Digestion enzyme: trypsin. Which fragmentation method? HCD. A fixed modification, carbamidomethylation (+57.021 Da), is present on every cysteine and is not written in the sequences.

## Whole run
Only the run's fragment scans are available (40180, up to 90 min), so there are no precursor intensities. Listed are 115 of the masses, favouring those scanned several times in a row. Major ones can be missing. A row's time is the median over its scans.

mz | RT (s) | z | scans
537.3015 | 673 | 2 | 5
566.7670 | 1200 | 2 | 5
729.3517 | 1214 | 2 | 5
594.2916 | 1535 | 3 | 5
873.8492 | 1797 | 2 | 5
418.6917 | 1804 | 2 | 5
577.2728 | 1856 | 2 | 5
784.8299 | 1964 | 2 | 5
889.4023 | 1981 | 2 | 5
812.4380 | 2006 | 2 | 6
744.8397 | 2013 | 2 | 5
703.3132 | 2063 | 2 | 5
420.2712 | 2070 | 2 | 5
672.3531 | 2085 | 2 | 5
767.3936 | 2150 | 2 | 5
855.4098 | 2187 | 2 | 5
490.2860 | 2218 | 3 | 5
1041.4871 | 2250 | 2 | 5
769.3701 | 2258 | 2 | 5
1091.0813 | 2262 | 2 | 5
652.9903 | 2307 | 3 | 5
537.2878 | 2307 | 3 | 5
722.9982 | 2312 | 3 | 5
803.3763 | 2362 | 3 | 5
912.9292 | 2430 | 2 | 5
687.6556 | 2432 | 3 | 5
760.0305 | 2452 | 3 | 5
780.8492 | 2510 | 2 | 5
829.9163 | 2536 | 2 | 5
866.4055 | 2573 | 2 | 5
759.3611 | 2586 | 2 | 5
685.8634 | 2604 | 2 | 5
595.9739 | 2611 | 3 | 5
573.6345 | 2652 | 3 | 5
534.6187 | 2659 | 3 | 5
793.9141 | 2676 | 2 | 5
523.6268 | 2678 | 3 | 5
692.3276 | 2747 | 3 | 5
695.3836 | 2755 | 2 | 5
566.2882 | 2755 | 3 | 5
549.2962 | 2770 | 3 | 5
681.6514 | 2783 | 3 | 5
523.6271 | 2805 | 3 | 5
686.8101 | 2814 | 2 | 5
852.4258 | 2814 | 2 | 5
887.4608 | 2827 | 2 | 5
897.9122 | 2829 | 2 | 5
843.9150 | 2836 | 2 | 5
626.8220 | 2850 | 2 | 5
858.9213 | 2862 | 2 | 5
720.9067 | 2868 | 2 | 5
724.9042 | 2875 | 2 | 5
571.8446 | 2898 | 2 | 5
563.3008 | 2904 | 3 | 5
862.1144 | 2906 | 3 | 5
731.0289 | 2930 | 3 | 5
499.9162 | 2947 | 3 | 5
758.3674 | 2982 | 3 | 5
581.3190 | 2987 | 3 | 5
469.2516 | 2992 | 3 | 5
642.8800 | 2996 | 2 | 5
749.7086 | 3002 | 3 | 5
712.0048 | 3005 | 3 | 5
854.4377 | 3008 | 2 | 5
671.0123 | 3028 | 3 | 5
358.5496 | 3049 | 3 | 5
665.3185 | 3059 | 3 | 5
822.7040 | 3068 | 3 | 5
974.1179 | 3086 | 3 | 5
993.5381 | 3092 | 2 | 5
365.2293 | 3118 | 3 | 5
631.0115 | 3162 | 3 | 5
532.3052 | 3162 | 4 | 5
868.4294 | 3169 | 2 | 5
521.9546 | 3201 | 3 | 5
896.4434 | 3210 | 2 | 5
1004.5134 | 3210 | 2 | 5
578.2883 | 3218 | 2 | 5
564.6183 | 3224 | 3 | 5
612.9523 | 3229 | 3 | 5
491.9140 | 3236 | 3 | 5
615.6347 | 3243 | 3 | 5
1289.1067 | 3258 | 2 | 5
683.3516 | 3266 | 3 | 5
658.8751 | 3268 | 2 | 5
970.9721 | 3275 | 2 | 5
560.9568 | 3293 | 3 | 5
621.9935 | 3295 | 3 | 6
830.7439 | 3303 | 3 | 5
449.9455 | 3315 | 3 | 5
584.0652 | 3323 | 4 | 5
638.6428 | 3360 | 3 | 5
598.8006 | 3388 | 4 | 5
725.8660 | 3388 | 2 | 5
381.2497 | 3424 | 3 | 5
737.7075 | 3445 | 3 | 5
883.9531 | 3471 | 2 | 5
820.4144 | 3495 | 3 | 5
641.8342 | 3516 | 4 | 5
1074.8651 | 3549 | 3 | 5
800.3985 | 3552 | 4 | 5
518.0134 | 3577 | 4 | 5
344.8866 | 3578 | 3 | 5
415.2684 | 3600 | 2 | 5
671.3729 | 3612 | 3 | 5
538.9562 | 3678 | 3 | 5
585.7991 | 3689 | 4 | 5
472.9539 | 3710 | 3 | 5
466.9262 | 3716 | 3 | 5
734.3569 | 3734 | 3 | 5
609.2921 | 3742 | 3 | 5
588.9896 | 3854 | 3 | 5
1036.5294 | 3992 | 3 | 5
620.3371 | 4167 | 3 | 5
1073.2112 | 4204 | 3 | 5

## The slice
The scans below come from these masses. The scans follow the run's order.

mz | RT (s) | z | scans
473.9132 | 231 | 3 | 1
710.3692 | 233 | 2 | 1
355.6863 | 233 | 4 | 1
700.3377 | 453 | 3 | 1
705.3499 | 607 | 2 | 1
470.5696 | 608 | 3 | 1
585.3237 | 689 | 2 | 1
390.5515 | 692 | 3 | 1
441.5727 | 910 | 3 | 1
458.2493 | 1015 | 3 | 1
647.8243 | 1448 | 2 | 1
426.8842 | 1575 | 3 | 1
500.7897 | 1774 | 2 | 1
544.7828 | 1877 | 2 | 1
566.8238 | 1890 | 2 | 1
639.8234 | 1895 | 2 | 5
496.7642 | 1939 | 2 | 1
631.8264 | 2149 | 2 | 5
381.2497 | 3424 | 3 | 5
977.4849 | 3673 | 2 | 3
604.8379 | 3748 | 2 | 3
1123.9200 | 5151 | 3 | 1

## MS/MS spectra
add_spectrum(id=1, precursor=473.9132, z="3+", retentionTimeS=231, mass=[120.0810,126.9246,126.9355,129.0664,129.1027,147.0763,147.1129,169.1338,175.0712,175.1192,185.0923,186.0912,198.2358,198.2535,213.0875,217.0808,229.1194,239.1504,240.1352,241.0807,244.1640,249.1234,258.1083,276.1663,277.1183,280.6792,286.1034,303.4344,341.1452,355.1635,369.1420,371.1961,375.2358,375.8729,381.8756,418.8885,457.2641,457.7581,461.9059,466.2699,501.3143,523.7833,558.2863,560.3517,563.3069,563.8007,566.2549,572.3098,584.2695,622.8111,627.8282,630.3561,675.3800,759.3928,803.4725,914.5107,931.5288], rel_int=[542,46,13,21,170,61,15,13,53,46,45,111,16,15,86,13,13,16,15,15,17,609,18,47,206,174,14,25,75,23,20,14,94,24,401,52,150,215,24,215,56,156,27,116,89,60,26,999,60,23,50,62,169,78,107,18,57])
Rank 1: FEPDQKDGKVTR
ID confidence: 99%
Peak labels: 120.08 (immonium F); 175.12 (y1); 185.09 (int PD-CO); 213.09 (int PD); 249.12 (a2); 276.17 (y2); 277.12 (b2); 280.68 (y5²⁺); 341.15 (int PDQ); 375.24 (y3); 381.88 (y10³⁺); 457.26 (y8-H2O²⁺); 457.76 (y8-NH3²⁺); 466.27 (y8²⁺); 523.78 (y9²⁺); 560.35 (y5); 563.31 (y10-H2O²⁺); 563.80 (y10-NH3²⁺); 572.31 (y10²⁺); 584.27 (int PDQKD); 627.83 (y11-H2O²⁺); 675.38 (y6); 803.47 (y7); 914.51 (y8-NH3); 931.53 (y8)

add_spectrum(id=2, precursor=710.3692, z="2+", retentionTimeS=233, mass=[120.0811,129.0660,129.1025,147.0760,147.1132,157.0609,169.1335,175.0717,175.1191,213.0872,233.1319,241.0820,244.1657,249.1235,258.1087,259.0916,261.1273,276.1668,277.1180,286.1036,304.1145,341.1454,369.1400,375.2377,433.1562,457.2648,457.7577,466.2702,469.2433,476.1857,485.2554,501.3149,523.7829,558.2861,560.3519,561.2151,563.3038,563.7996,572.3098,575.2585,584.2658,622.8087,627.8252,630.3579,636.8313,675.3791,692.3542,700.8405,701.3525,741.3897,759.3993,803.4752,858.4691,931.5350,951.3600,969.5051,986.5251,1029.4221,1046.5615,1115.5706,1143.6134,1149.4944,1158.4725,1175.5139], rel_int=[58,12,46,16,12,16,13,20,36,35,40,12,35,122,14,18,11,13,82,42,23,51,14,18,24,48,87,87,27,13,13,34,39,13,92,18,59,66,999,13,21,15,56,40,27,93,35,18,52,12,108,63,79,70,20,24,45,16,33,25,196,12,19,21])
The same neutral mass as scan 1, at another charge and at about the same time. Shared peaks include scan 1's y3, y5, y6, y7, y8, y8²⁺, y9²⁺ and y10²⁺.
Rank 1: FEPDQKDGKVTR
ID confidence: 90%
Peak labels: 120.08 (immonium F); 175.12 (y1); 213.09 (int PD); 249.12 (a2); 276.17 (y2); 277.12 (b2); 341.15 (int PDQ); 375.24 (y3); 457.26 (y8-H2O²⁺); 457.76 (y8-NH3²⁺); 466.27 (y8²⁺); 469.24 (int PDQK); 523.78 (y9²⁺); 560.35 (y5); 563.30 (y10-H2O²⁺); 563.80 (y10-NH3²⁺); 572.31 (y10²⁺); 584.27 (int PDQKD); 627.83 (y11-H2O²⁺); 636.83 (y11²⁺); 675.38 (y6); 803.48 (y7); 931.54 (y8); 1046.56 (y9); 1143.61 (y10)

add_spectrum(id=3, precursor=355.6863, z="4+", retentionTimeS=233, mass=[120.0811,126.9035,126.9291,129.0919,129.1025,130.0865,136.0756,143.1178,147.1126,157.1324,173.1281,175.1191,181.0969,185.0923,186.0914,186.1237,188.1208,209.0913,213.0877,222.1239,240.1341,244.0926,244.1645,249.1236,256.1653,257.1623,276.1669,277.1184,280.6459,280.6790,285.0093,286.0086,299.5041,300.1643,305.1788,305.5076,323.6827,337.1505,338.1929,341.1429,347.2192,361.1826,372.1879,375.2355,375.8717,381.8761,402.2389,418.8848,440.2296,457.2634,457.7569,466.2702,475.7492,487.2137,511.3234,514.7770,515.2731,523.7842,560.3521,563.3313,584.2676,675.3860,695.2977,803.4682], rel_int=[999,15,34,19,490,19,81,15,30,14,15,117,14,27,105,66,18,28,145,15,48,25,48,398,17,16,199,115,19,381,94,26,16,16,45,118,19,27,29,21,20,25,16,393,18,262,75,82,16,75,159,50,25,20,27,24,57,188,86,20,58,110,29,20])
The same neutral mass as scan 1, at another charge and at about the same time. Shared peaks include scan 1's y2, y3, y5, y5²⁺, y7, y8²⁺, y9²⁺ and y10³⁺.
Rank 1: FEPDQKDGKVTR
ID confidence: 99%
Peak labels: 120.08 (immonium F); 175.12 (y1); 185.09 (int PD-CO); 186.12 (int GK); 188.12 (y3²⁺); 213.09 (int PD); 244.09 (int DQ); 249.12 (a2); 257.16 (int QK); 276.17 (y2); 277.12 (b2); 280.68 (y5²⁺); 338.19 (y6²⁺); 341.14 (int PDQ); 372.19 (int DQK); 375.24 (y3); 381.88 (y10³⁺); 402.24 (y7²⁺); 457.26 (y8-H2O²⁺); 457.76 (y8-NH3²⁺); 466.27 (y8²⁺); 487.21 (int DQKD); 514.78 (y9-H2O²⁺); 515.27 (y9-NH3²⁺); 523.78 (y9²⁺); 560.35 (y5); 584.27 (int PDQKD); 803.47 (y7)

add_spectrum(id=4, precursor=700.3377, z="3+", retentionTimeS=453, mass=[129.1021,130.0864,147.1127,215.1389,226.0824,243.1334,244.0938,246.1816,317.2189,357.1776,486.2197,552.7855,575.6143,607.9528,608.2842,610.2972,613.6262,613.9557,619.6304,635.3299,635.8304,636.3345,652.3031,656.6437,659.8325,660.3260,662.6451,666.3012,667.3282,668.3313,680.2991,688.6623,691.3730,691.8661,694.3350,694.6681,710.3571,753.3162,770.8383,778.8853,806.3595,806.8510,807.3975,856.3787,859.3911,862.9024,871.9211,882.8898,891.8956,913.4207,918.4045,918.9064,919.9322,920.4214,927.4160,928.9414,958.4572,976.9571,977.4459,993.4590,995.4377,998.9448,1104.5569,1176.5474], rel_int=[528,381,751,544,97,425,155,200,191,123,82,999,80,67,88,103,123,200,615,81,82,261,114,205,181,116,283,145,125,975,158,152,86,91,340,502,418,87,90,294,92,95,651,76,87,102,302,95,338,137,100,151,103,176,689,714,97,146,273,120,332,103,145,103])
Rank 1: LENEGHTVDGGTRGETEAVK
ID confidence: 99%
Peak labels: 129.10 (y1-H2O); 130.09 (y1-NH3); 147.11 (y1); 215.14 (a2); 226.08 (int EN-H2O); 243.13 (b2); 244.09 (int EN); 246.18 (y2); 317.22 (y3); 357.18 (b3); 486.22 (b4); 552.79 (y11²⁺); 610.30 (y12²⁺); 619.63 (y18³⁺); 652.30 (a6); 659.83 (y13²⁺); 662.65 (y19³⁺); 680.30 (b6); 694.34 (prec-H2O³⁺); 694.67 (prec-NH3³⁺); 710.36 (y14²⁺); 778.89 (y15²⁺); 807.40 (y16²⁺); 862.90 (y17-H2O²⁺); 871.92 (y17²⁺); 882.89 (b17-H2O²⁺); 891.90 (b17²⁺); 918.40 (b18-H2O²⁺); 918.91 (b18-NH3²⁺); 919.93 (y18-H2O²⁺); 920.42 (y18-NH3²⁺); 927.42 (b18²⁺); 928.94 (y18²⁺); 976.96 (b19²⁺); 993.46 (y19²⁺); 995.44 (b9); 1104.56 (y11)

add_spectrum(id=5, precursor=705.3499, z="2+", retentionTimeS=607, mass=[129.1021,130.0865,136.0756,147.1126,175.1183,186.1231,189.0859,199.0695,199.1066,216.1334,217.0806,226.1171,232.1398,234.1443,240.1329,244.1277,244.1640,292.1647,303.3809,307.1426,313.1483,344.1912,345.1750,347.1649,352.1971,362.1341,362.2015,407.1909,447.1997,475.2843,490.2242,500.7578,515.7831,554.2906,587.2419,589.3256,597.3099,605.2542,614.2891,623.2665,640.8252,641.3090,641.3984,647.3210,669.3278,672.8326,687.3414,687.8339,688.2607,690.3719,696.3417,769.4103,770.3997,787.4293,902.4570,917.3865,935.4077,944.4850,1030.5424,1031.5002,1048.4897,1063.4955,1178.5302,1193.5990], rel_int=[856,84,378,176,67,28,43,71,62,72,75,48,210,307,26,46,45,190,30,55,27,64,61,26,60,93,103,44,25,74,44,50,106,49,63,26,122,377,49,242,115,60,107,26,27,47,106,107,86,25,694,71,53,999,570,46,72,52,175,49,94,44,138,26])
Rank 1: ESYKDPTNLQSK
ID confidence: 99%
Peak labels: 129.10 (y1-H2O); 130.09 (y1-NH3); 136.08 (immonium Y); 147.11 (y1); 189.09 (a2); 199.07 (b2-H2O); 199.11 (int PT); 216.13 (y2-H2O); 217.08 (b2); 234.14 (y2); 244.13 (int KD); 292.16 (int YK); 313.15 (int PTN); 344.19 (y3-H2O); 345.18 (y3-NH3); 362.13 (b3-H2O); 362.20 (y3); 407.19 (int YKD); 475.28 (y4); 490.22 (b4-H2O); 515.78 (y9²⁺); 554.29 (int PTNLQ); 589.33 (y5); 597.31 (y10²⁺); 605.25 (b5-H2O); 623.27 (b5); 640.83 (y11²⁺); 690.37 (y6); 696.34 (prec-H2O²⁺); 769.41 (y7-H2O); 770.40 (y7-NH3); 787.43 (y7); 902.46 (y8); 917.39 (b8-H2O); 935.41 (b8); 1030.54 (y9); 1048.49 (b9); 1193.60 (y10)

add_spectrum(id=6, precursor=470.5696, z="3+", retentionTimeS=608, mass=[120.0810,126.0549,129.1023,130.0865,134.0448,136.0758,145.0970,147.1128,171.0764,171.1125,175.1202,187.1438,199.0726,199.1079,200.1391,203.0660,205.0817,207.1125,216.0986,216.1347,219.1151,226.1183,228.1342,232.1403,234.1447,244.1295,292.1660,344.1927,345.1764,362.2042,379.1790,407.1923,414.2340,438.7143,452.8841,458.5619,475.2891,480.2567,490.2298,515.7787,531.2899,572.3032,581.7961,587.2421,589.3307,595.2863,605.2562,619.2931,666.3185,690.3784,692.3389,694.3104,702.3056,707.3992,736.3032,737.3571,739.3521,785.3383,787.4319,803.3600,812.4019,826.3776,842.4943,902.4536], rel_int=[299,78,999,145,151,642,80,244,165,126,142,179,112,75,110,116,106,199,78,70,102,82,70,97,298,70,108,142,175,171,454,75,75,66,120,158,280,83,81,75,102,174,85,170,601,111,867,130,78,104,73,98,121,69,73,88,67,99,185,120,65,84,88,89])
Same neutral mass as scan 5, in a different charge state and at about the same time. Recurring here: that scan's y2, y3, y4, y5, y6, y7, y8 and y9²⁺.
Rank 1: ESYKDPTNLQSK
ID confidence: 99%
Peak labels: 129.10 (y1-H2O); 130.09 (y1-NH3); 136.08 (immonium Y); 147.11 (y1); 171.11 (int PT-CO); 199.07 (b2-H2O); 199.11 (int PT); 200.14 (int NL-CO); 216.10 (int TN); 216.13 (y2-H2O); 228.13 (int NL); 234.14 (y2); 244.13 (int KD); 292.17 (int YK); 344.19 (y3-H2O); 345.18 (y3-NH3); 362.20 (y3); 407.19 (int YKD); 475.29 (y4); 490.23 (b4-H2O); 515.78 (y9²⁺); 572.30 (y5-NH3); 589.33 (y5); 605.26 (b5-H2O); 690.38 (y6); 702.31 (b6-H2O); 787.43 (y7); 803.36 (b7-H2O); 902.45 (y8)

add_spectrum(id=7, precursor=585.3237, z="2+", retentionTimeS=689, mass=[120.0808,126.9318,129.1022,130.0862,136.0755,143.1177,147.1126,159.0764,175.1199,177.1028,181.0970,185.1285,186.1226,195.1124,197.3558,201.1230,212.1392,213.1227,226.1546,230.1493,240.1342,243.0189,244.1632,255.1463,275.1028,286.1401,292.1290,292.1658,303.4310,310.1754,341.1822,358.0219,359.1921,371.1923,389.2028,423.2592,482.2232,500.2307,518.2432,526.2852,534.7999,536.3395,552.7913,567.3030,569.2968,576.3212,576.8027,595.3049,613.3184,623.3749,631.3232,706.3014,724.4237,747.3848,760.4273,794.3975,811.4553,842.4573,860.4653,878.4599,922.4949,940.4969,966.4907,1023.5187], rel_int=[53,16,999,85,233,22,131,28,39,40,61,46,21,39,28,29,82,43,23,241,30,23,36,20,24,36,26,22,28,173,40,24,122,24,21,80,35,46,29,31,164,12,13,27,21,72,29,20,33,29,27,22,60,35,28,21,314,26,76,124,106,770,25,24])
Rank 1: TKESTSLLYK
ID confidence: 99%
Peak labels: 129.10 (y1-H2O); 130.09 (y1-NH3); 136.08 (immonium Y); 147.11 (y1); 201.12 (int SL); 212.14 (b2-H2O); 213.12 (b2-NH3); 230.15 (b2); 292.17 (y2-H2O); 310.18 (y2); 341.18 (b3-H2O); 359.19 (b3); 389.20 (int STSL); 423.26 (y3); 526.29 (y9-NH3²⁺); 534.80 (y9²⁺); 536.34 (y4); 576.32 (prec-H2O²⁺); 623.37 (y5); 724.42 (y6); 747.38 (b7); 811.46 (y7); 842.46 (b8-H2O); 860.47 (b8); 940.50 (y8)

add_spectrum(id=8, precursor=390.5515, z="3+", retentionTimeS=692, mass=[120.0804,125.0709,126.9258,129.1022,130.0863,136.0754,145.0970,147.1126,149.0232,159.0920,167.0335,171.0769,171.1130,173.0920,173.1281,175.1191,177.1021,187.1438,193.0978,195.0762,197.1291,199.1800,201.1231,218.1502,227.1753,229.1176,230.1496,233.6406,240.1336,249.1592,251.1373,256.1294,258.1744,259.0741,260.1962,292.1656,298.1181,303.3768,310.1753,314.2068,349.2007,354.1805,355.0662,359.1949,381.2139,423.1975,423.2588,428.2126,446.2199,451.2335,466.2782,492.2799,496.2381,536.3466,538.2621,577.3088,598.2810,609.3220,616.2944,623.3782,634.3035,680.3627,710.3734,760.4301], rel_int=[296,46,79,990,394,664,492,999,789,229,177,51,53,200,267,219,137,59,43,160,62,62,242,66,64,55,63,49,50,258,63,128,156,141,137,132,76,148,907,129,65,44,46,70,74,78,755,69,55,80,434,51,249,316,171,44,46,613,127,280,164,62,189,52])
The same neutral mass as scan 7, in a different charge state and at about the same time. The peaks in common include scan 7's b2, b3, y1, y2, y3, y4 and y5.
Rank 1: TKESTSLLYK
ID confidence: 99%
Peak labels: 129.10 (y1-H2O); 130.09 (y1-NH3); 136.08 (immonium Y); 147.11 (y1); 230.15 (b2); 292.17 (y2-H2O); 310.18 (y2); 314.21 (int SLL); 359.19 (b3); 423.26 (y3); 428.21 (b4-H2O); 446.22 (b4); 536.35 (y4); 616.29 (b6-H2O); 623.38 (y5); 634.30 (b6)

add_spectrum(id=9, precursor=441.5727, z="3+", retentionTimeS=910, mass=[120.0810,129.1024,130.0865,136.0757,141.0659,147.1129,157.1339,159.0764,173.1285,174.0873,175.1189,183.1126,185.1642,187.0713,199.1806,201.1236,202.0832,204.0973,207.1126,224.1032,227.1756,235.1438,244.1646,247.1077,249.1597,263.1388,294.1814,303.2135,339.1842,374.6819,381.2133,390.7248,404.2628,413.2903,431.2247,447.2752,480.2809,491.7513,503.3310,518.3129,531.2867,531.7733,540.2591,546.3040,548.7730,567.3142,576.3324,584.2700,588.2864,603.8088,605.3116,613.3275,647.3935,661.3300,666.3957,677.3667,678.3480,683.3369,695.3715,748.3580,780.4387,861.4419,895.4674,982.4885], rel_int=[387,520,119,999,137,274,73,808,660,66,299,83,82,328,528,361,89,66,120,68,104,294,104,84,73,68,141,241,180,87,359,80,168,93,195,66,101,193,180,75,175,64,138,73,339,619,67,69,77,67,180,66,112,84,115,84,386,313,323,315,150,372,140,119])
Rank 1: LLNSDNYVTKR
ID confidence: 99%
Peak labels: 136.08 (immonium Y); 175.12 (y1); 199.18 (a2); 227.18 (b2); 303.21 (y2); 390.72 (y6²⁺); 404.26 (y3); 491.75 (y8²⁺); 503.33 (y4); 540.26 (y9-NH3²⁺); 548.77 (y9²⁺); 605.31 (y10²⁺); 666.40 (y5); 780.44 (y6); 895.47 (y7); 982.49 (y8)
Apparently also in the isolation window: DAQSVSFK (2+), giving 147.11 (y1); 187.07 (b2); 294.18 (y2); 381.21 (y3); 480.28 (y4); 567.31 (y5); 695.37 (y6)

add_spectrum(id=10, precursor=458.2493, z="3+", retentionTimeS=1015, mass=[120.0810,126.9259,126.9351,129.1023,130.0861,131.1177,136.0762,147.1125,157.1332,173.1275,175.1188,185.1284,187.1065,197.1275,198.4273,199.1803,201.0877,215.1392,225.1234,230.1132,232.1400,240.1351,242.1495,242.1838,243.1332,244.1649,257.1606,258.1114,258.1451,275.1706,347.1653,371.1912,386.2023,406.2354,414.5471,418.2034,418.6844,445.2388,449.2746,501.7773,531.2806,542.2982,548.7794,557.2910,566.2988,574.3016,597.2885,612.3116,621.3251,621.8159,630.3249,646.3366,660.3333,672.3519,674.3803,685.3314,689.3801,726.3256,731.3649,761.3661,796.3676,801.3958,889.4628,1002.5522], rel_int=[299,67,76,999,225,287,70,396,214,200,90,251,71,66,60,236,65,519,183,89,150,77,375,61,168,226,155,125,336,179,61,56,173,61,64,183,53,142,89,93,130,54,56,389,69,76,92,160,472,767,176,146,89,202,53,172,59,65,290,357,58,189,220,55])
Rank 1: IQELKDEIEQK
ID confidence: 99%
Peak labels: 129.10 (y1-H2O); 130.09 (y1-NH3); 147.11 (y1); 215.14 (int EL-CO); 225.12 (b2-NH3); 242.15 (b2); 242.18 (int LK); 243.13 (int EL); 257.16 (y2-H2O); 258.15 (y2-NH3); 275.17 (y2); 371.19 (b3); 386.20 (y3-H2O); 445.24 (y7²⁺); 501.78 (y8²⁺); 557.29 (y9-H2O²⁺); 566.30 (y9²⁺); 621.33 (y10-H2O²⁺); 621.82 (y10-NH3²⁺); 630.32 (y10²⁺); 646.34 (y5); 761.37 (y6); 889.46 (y7); 1002.55 (y8)

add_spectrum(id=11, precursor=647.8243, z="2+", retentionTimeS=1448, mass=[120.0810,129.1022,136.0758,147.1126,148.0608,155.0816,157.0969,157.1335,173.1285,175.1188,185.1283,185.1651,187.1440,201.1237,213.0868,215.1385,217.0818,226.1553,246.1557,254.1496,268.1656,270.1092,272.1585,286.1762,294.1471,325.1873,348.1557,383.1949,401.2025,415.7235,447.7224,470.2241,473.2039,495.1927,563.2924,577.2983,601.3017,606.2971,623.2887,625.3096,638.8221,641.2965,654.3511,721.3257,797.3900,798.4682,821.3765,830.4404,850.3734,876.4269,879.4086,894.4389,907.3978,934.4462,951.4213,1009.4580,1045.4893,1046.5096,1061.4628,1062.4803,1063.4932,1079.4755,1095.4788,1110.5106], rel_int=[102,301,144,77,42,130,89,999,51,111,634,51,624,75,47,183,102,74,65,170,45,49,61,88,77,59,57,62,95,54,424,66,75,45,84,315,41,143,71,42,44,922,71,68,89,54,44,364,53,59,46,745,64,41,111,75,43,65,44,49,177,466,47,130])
Rank 1: AITDPGVPAYM[Dioxidation]K
ID confidence: 90%
Peak labels: 129.10 (y1-H2O); 136.08 (immonium Y); 147.11 (y1); 155.08 (int PG); 157.10 (int GV); 157.13 (a2); 185.13 (b2); 187.14 (int IT-CO); 213.09 (int DP); 215.14 (int IT); 217.08 (int TD); 254.15 (int PGV); 268.17 (b3-H2O); 270.11 (int DPG); 286.18 (b3); 325.19 (int GVPA); 383.19 (b4-H2O); 401.20 (b4); 447.72 (y8²⁺); 473.20 (y3); 495.19 (int PAYM[Dioxidation]); 641.30 (y5); 654.35 (b7); 797.39 (y7); 894.44 (y8); 1009.46 (y9); 1110.51 (y10)

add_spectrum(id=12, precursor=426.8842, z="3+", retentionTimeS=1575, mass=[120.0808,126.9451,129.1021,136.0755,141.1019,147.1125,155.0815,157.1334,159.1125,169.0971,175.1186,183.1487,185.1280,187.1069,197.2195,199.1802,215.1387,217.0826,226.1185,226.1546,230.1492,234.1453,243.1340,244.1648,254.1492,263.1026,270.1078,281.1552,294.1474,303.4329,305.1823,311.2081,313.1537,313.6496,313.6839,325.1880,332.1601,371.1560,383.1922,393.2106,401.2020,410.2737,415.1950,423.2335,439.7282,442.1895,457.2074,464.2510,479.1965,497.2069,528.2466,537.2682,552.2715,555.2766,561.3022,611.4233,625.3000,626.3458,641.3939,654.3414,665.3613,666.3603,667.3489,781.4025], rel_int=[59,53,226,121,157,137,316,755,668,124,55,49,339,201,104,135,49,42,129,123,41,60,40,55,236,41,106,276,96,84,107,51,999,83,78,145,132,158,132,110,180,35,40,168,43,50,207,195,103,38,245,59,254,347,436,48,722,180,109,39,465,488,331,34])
Relative to scan 11, this peptide measures about 16.00 Da lighter. The peaks in common include that scan's b2, b4, b7 and y1. Moved by the same mass, divided by the ion's charge: that scan's y3 to 457.21, y5 to 625.30, y8²⁺ to 439.73.
Rank 1: AITDPGVPAYM[Oxidation]K
ID confidence: 99%
Peak labels: 129.10 (y1-H2O); 136.08 (immonium Y); 147.11 (y1); 157.13 (a2); 185.13 (b2); 230.15 (y2-CH4SO); 254.15 (int PGV); 270.11 (int DPG); 281.16 (y5-CH4SO²⁺); 294.15 (y2); 313.15 (y5²⁺); 325.19 (int GVPA); 332.16 (int PAY); 371.16 (int TDPG); 383.19 (b4-H2O); 393.21 (y3-CH4SO); 401.20 (b4); 439.73 (y8²⁺); 457.21 (y3); 464.25 (y4-CH4SO); 479.20 (int PAYM[Oxidation]); 528.25 (y4); 537.27 (b6-H2O); 555.28 (b6); 561.30 (y5-CH4SO); 625.30 (y5); 626.35 (a7); 654.34 (b7)

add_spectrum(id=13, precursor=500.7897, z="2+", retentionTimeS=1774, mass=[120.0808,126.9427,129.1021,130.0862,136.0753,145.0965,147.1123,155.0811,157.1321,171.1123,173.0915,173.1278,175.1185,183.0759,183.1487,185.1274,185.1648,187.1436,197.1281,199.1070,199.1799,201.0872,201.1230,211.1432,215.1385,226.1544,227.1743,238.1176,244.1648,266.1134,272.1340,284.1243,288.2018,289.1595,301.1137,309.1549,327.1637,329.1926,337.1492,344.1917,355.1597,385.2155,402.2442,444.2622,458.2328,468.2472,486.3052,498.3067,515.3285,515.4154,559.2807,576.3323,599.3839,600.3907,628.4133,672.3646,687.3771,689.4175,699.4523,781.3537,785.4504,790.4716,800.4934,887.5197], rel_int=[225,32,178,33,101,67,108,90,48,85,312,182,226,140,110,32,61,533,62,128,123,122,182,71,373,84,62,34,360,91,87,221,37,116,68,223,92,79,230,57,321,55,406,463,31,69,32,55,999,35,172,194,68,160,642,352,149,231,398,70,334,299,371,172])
Rank 1: AETALLLNR
ID confidence: 90%
Peak labels: 173.09 (a2); 175.12 (y1); 183.08 (b2-H2O); 201.09 (b2); 272.13 (y2-NH3); 284.12 (b3-H2O); 289.16 (y2); 355.16 (b4-H2O); 385.22 (y3-NH3); 402.24 (y3); 468.25 (b5-H2O); 498.31 (y4-NH3); 515.33 (y4); 628.41 (y5); 699.45 (y6); 800.49 (y7)

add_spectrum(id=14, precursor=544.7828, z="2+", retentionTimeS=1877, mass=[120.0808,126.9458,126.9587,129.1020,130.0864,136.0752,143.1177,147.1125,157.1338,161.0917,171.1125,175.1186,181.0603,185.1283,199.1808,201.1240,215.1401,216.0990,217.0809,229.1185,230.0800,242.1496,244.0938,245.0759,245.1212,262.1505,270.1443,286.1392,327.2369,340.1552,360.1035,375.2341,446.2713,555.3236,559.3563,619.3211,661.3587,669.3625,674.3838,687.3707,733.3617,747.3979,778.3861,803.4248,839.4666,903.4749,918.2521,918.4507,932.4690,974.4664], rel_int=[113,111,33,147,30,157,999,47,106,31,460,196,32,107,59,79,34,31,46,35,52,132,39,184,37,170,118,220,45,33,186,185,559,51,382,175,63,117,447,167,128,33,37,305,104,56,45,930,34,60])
Rank 1: GLDEDIAISR
ID confidence: 99%
Peak labels: 143.12 (a2); 157.13 (int IA-CO); 171.11 (b2); 175.12 (y1); 185.13 (int IA); 201.12 (int IS); 217.08 (int DE-CO); 229.12 (int LD); 245.08 (int DE); 245.12 (y2-NH3); 262.15 (y2); 286.14 (b3); 360.10 (int DED); 375.23 (y3); 446.27 (y4); 559.36 (y5); 674.38 (y6); 803.42 (y7); 918.45 (y8)

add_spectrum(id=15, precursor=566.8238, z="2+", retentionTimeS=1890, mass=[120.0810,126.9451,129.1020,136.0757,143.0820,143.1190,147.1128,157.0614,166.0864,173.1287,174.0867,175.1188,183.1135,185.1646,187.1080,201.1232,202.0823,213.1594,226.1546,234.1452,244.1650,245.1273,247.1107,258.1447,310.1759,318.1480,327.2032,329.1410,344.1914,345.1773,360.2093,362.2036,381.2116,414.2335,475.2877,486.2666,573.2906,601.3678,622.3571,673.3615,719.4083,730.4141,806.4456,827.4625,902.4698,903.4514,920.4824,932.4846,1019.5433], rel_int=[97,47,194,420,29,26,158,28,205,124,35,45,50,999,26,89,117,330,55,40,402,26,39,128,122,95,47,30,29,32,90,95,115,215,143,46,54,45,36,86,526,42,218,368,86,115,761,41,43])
Rank 1: LVNSPFLQSK
ID confidence: 99%
Peak labels: 120.08 (immonium F); 129.10 (y1-H2O); 147.11 (y1); 174.09 (int NS-CO); 185.16 (a2); 202.08 (int NS); 213.16 (b2); 234.15 (y2); 245.13 (int PF); 310.18 (b3-NH3); 327.20 (b3); 344.19 (y3-H2O); 345.18 (y3-NH3); 360.21 (y6²⁺); 362.20 (y3); 414.23 (b4); 475.29 (y4); 622.36 (y5); 719.41 (y6); 806.45 (y7); 902.47 (y8-H2O); 903.45 (y8-NH3); 920.48 (y8); 1019.54 (y9)

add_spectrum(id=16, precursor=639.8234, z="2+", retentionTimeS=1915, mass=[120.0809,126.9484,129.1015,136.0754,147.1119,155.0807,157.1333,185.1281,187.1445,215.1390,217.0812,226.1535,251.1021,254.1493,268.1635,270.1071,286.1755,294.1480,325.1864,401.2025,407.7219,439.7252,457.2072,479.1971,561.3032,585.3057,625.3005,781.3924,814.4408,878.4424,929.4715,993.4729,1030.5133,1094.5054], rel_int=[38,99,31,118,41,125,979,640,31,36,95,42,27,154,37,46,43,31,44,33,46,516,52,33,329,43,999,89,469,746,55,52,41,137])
The same neutral mass as scan 12, at another charge, but 6 min later. The peaks in common include scan 12's b2, b4, y1, y2, y3, y5 and y8²⁺.
Rank 1: AITDPGVPAYM[Oxidation]K
ID confidence: 99%
Peak labels: 129.10 (y1-H2O); 136.08 (immonium Y); 147.11 (y1); 155.08 (int PG); 157.13 (a2); 185.13 (b2); 187.14 (int IT-CO); 215.14 (int IT); 217.08 (int TD); 254.15 (int PGV); 268.16 (b3-H2O); 270.11 (int DPG); 286.18 (b3); 294.15 (y2); 325.19 (int GVPA); 401.20 (b4); 439.73 (y8²⁺); 457.21 (y3); 479.20 (int PAYM[Oxidation]); 561.30 (y5-CH4SO); 585.31 (int PGVPAY); 625.30 (y5); 781.39 (y7); 814.44 (y8-CH4SO); 878.44 (y8); 929.47 (y9-CH4SO); 993.47 (y9); 1030.51 (y10-CH4SO)

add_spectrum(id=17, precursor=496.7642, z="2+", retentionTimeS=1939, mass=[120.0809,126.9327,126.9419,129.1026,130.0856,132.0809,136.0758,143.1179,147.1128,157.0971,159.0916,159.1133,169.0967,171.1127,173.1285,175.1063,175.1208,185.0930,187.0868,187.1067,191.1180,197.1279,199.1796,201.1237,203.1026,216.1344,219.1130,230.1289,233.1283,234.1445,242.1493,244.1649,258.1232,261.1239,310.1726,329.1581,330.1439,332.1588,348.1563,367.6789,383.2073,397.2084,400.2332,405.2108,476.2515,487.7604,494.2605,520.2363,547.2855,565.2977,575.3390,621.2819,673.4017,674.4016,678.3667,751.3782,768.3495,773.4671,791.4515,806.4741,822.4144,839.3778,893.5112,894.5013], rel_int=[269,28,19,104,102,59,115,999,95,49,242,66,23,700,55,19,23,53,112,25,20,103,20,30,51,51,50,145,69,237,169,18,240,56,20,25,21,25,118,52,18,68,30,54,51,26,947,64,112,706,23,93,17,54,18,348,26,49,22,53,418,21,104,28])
Rank 1: GLAWAPYSK
ID confidence: 99%
Peak labels: 129.10 (y1-H2O); 130.09 (y1-NH3); 136.08 (immonium Y); 143.12 (a2); 147.11 (y1); 159.09 (immonium W); 169.10 (int AP); 171.11 (b2); 216.13 (y2-H2O); 230.13 (int AW-CO); 233.13 (int PY-CO); 234.14 (y2); 242.15 (b3); 258.12 (int AW); 261.12 (int PY); 329.16 (int AWA); 330.14 (int PYS-H2O); 332.16 (int APY); 348.16 (int PYS); 367.68 (y6-NH3²⁺); 397.21 (y3); 476.25 (y4-H2O); 487.76 (prec-H2O²⁺); 494.26 (y4); 547.29 (y5-H2O); 565.30 (y5); 751.38 (y6); 822.41 (y7)

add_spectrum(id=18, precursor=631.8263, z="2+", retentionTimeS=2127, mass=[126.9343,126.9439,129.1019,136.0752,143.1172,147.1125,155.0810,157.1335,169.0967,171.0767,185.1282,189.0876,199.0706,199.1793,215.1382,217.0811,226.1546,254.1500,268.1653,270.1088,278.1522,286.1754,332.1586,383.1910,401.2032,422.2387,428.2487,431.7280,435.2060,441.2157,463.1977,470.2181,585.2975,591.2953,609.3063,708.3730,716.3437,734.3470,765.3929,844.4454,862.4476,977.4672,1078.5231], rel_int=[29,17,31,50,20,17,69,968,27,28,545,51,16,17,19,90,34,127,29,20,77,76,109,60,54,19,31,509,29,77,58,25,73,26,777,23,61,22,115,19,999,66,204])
Compared with scan 12, the neutral mass is about 15.99 Da lighter. Shared peaks include that scan's b2, b4 and y1. Moved by the same mass, divided by the ion's charge: scan 12's y2 to 278.15, y3 to 441.22, y5 to 609.31, y8²⁺ to 431.73.
Rank 1: AITDPGVPAYMK
ID confidence: 99%
Peak labels: 129.10 (y1-H2O); 136.08 (immonium Y); 147.11 (y1); 155.08 (int PG); 157.13 (a2); 169.10 (int PA); 185.13 (b2); 189.09 (int TD-CO); 199.07 (int TD-H2O); 215.14 (int IT); 217.08 (int TD); 254.15 (int PGV); 268.17 (b3-H2O); 270.11 (int DPG); 278.15 (y2); 286.18 (b3); 332.16 (int PAY); 383.19 (b4-H2O); 401.20 (b4); 422.24 (int PGVPA); 431.73 (y8²⁺); 441.22 (y3); 463.20 (int PAYM); 585.30 (int PGVPAY); 609.31 (y5); 708.37 (y6); 765.39 (y7); 862.45 (y8); 977.47 (y9); 1078.52 (y10)

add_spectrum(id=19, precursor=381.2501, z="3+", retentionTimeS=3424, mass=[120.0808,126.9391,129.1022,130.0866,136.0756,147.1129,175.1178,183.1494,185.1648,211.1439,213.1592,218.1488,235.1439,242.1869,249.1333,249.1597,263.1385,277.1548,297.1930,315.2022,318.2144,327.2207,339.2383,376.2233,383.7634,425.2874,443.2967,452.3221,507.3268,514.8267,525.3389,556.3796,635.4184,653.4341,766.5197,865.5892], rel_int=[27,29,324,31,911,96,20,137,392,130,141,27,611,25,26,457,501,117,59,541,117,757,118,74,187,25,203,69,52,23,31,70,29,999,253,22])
Rank 1: LYVLPIKPAK
ID confidence: 70%
Could also be: LYVLPLKPAK (confidence 30%)
Peak labels (first sequence): 129.10 (y1-H2O); 130.09 (y1-NH3); 136.08 (immonium Y); 147.11 (y1); 183.15 (int LP-CO); 185.16 (int VL-CO); 211.14 (int LP); 213.16 (int VL); 218.15 (y2); 235.14 (int YV-CO); 242.19 (int IK); 249.16 (a2); 263.14 (int YV); 277.15 (b2); 297.19 (y3-H2O); 315.20 (y3); 327.22 (y6²⁺); 339.24 (int PIK); 376.22 (b3); 383.76 (y7²⁺); 425.29 (y4-H2O); 443.30 (y4); 452.32 (int LPIK); 507.33 (int PIKPA); 514.83 (y9²⁺); 556.38 (y5); 653.43 (y6); 766.52 (y7); 865.59 (y8)

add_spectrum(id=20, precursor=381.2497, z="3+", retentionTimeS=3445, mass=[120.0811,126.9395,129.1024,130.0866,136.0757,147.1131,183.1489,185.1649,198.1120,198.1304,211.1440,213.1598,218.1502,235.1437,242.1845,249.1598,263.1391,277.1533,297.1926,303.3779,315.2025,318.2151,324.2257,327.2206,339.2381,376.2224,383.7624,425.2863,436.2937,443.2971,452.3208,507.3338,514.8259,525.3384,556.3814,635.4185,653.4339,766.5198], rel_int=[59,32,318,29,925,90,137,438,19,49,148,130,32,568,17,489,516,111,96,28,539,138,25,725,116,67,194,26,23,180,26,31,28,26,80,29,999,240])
Rank 1: LYVLPIKPAK
ID confidence: 70%
Could also be: LYVLPLKPAK (confidence 30%)
Peak labels (first sequence): 129.10 (y1-H2O); 130.09 (y1-NH3); 136.08 (immonium Y); 147.11 (y1); 183.15 (int LP-CO); 185.16 (int VL-CO); 211.14 (int LP); 213.16 (int VL); 218.15 (y2); 235.14 (int YV-CO); 242.18 (int IK); 249.16 (a2); 263.14 (int YV); 277.15 (b2); 297.19 (y3-H2O); 315.20 (y3); 324.23 (int LPI); 327.22 (y6²⁺); 339.24 (int PIK); 376.22 (b3); 383.76 (y7²⁺); 425.29 (y4-H2O); 436.29 (int PIKP); 443.30 (y4); 452.32 (int LPIK); 514.83 (y9²⁺); 556.38 (y5); 653.43 (y6); 766.52 (y7)

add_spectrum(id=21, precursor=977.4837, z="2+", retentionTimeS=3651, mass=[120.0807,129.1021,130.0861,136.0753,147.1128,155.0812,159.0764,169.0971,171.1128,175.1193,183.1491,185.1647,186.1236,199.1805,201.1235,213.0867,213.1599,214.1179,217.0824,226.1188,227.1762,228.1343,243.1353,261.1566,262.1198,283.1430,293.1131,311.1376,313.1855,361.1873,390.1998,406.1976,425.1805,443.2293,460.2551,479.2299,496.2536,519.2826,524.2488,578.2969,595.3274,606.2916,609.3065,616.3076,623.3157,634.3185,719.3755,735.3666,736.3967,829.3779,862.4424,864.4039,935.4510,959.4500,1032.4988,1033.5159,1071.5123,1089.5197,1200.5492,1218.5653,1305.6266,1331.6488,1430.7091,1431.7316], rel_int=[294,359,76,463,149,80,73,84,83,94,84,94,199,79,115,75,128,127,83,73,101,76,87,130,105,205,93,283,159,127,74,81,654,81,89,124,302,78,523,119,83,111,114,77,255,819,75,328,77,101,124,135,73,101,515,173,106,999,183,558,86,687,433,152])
Rank 1: YFNVVIEGPAETPFEGGK
ID confidence: 99%
Peak labels: 120.08 (immonium F); 129.10 (y1-H2O); 130.09 (y1-NH3); 136.08 (immonium Y); 147.11 (y1); 155.08 (int GP); 169.10 (int PA); 185.16 (int VI-CO); 186.12 (y2-H2O); 213.16 (int VI); 214.12 (int NV); 226.12 (int GPA); 243.14 (int IE); 261.16 (y3); 262.12 (int FN); 283.14 (a2); 311.14 (b2); 313.19 (int NVV); 361.19 (int FNV); 390.20 (y4); 425.18 (b3); 460.26 (int FNVV); 496.25 (a4); 524.25 (b4); 595.33 (a5); 606.29 (b5-NH3); 616.31 (y6-H2O); 623.32 (b5); 634.32 (y6); 719.38 (b6-NH3); 735.37 (y7); 736.40 (b6); 864.40 (y8); 935.45 (y9); 1032.50 (y10); 1071.51 (y11-H2O); 1089.52 (y11); 1200.55 (y12-H2O); 1218.57 (y12); 1331.65 (y13); 1430.71 (y14)

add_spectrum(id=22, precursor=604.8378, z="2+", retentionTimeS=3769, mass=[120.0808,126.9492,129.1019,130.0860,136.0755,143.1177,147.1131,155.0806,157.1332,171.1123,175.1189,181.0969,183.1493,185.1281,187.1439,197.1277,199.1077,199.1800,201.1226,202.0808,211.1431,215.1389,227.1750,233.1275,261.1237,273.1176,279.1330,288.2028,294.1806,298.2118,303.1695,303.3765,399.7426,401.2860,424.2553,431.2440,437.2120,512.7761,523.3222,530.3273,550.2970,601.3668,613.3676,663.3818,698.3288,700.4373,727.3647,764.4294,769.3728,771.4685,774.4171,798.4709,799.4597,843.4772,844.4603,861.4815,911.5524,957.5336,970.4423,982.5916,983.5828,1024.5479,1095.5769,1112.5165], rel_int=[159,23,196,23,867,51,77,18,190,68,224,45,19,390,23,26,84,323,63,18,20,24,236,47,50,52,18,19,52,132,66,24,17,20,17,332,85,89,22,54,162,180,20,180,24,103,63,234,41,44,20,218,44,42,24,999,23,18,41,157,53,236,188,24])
Rank 1: IAYPTLLFDR
ID confidence: 99%
Peak labels: 120.08 (immonium F); 136.08 (immonium Y); 157.13 (a2); 171.11 (int PT-CO); 175.12 (y1); 181.10 (int PT-H2O); 185.13 (b2); 187.14 (int TL-CO); 197.13 (int TL-H2O); 199.11 (int PT); 199.18 (int LL-CO); 215.14 (int TL); 227.18 (int LL); 233.13 (int YP-CO); 261.12 (int YP); 273.12 (y2-NH3); 431.24 (y7²⁺); 437.21 (y3); 512.78 (y8²⁺); 550.30 (y4); 663.38 (y5); 764.43 (y6); 843.48 (y7-H2O); 844.46 (y7-NH3); 861.48 (y7); 1024.55 (y8); 1095.58 (y9)

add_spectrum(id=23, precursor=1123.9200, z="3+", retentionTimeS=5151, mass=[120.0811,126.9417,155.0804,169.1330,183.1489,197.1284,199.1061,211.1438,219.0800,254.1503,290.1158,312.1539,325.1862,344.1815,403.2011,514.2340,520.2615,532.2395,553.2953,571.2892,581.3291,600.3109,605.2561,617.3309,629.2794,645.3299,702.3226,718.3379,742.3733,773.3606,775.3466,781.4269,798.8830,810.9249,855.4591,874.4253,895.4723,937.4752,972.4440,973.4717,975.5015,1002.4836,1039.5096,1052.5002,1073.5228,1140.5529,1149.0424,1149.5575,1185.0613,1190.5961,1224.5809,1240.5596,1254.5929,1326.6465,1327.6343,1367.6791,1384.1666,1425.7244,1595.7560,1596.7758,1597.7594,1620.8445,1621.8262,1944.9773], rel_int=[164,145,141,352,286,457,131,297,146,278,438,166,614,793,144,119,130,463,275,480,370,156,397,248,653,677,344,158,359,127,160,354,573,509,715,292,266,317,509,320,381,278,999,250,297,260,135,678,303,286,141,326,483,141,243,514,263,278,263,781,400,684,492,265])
Rank 1: AM[Oxidation]ALELPIPLTCVPLNPGVINTPM[Oxidation]LETTFGK
ID confidence: 90%
Peak labels: 120.08 (immonium F); 155.08 (b2-CH4SO); 219.08 (b2); 254.15 (int PGV); 290.12 (b3); 325.19 (int PLN); 344.18 (int LET); 403.20 (b4); 514.23 (b5-H2O); 520.26 (y9²⁺); 532.24 (b5); 553.30 (y5); 571.29 (int PLTCV); 581.33 (b6-CH4SO); 617.33 (a6); 645.33 (b6); 742.37 (b7); 810.92 (y15²⁺); 855.46 (b8); 1039.51 (y9); 1140.55 (y10); 1190.60 (y11-CH4SO); 1254.59 (y11); 1367.68 (y12); 1425.72 (b13); 1620.84 (y15); 1944.98 (y18)

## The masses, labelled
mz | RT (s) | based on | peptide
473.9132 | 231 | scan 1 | FEPDQKDGKVTR
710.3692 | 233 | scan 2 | FEPDQKDGKVTR
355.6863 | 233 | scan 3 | FEPDQKDGKVTR
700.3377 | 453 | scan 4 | LENEGHTVDGGTRGETEAVK
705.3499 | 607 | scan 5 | ESYKDPTNLQSK
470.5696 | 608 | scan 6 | ESYKDPTNLQSK
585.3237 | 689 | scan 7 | TKESTSLLYK
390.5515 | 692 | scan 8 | TKESTSLLYK
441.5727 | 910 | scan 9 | LLNSDNYVTKR
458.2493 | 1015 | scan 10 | IQELKDEIEQK
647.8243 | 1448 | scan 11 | AITDPGVPAYM[Dioxidation]K
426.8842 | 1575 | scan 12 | AITDPGVPAYM[Oxidation]K
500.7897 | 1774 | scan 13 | AETALLLNR
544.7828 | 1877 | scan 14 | GLDEDIAISR
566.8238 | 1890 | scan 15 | LVNSPFLQSK
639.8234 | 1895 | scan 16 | AITDPGVPAYM[Oxidation]K
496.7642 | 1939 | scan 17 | GLAWAPYSK
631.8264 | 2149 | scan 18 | AITDPGVPAYMK
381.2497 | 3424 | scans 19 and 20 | LYVLPIKPAK (I or L uncertain)
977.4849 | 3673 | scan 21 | YFNVVIEGPAETPFEGGK
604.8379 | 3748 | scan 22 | IAYPTLLFDR
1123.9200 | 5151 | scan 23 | AM[Oxidation]ALELPIPLTCVPLNPGVINTPM[Oxidation]LETTFGK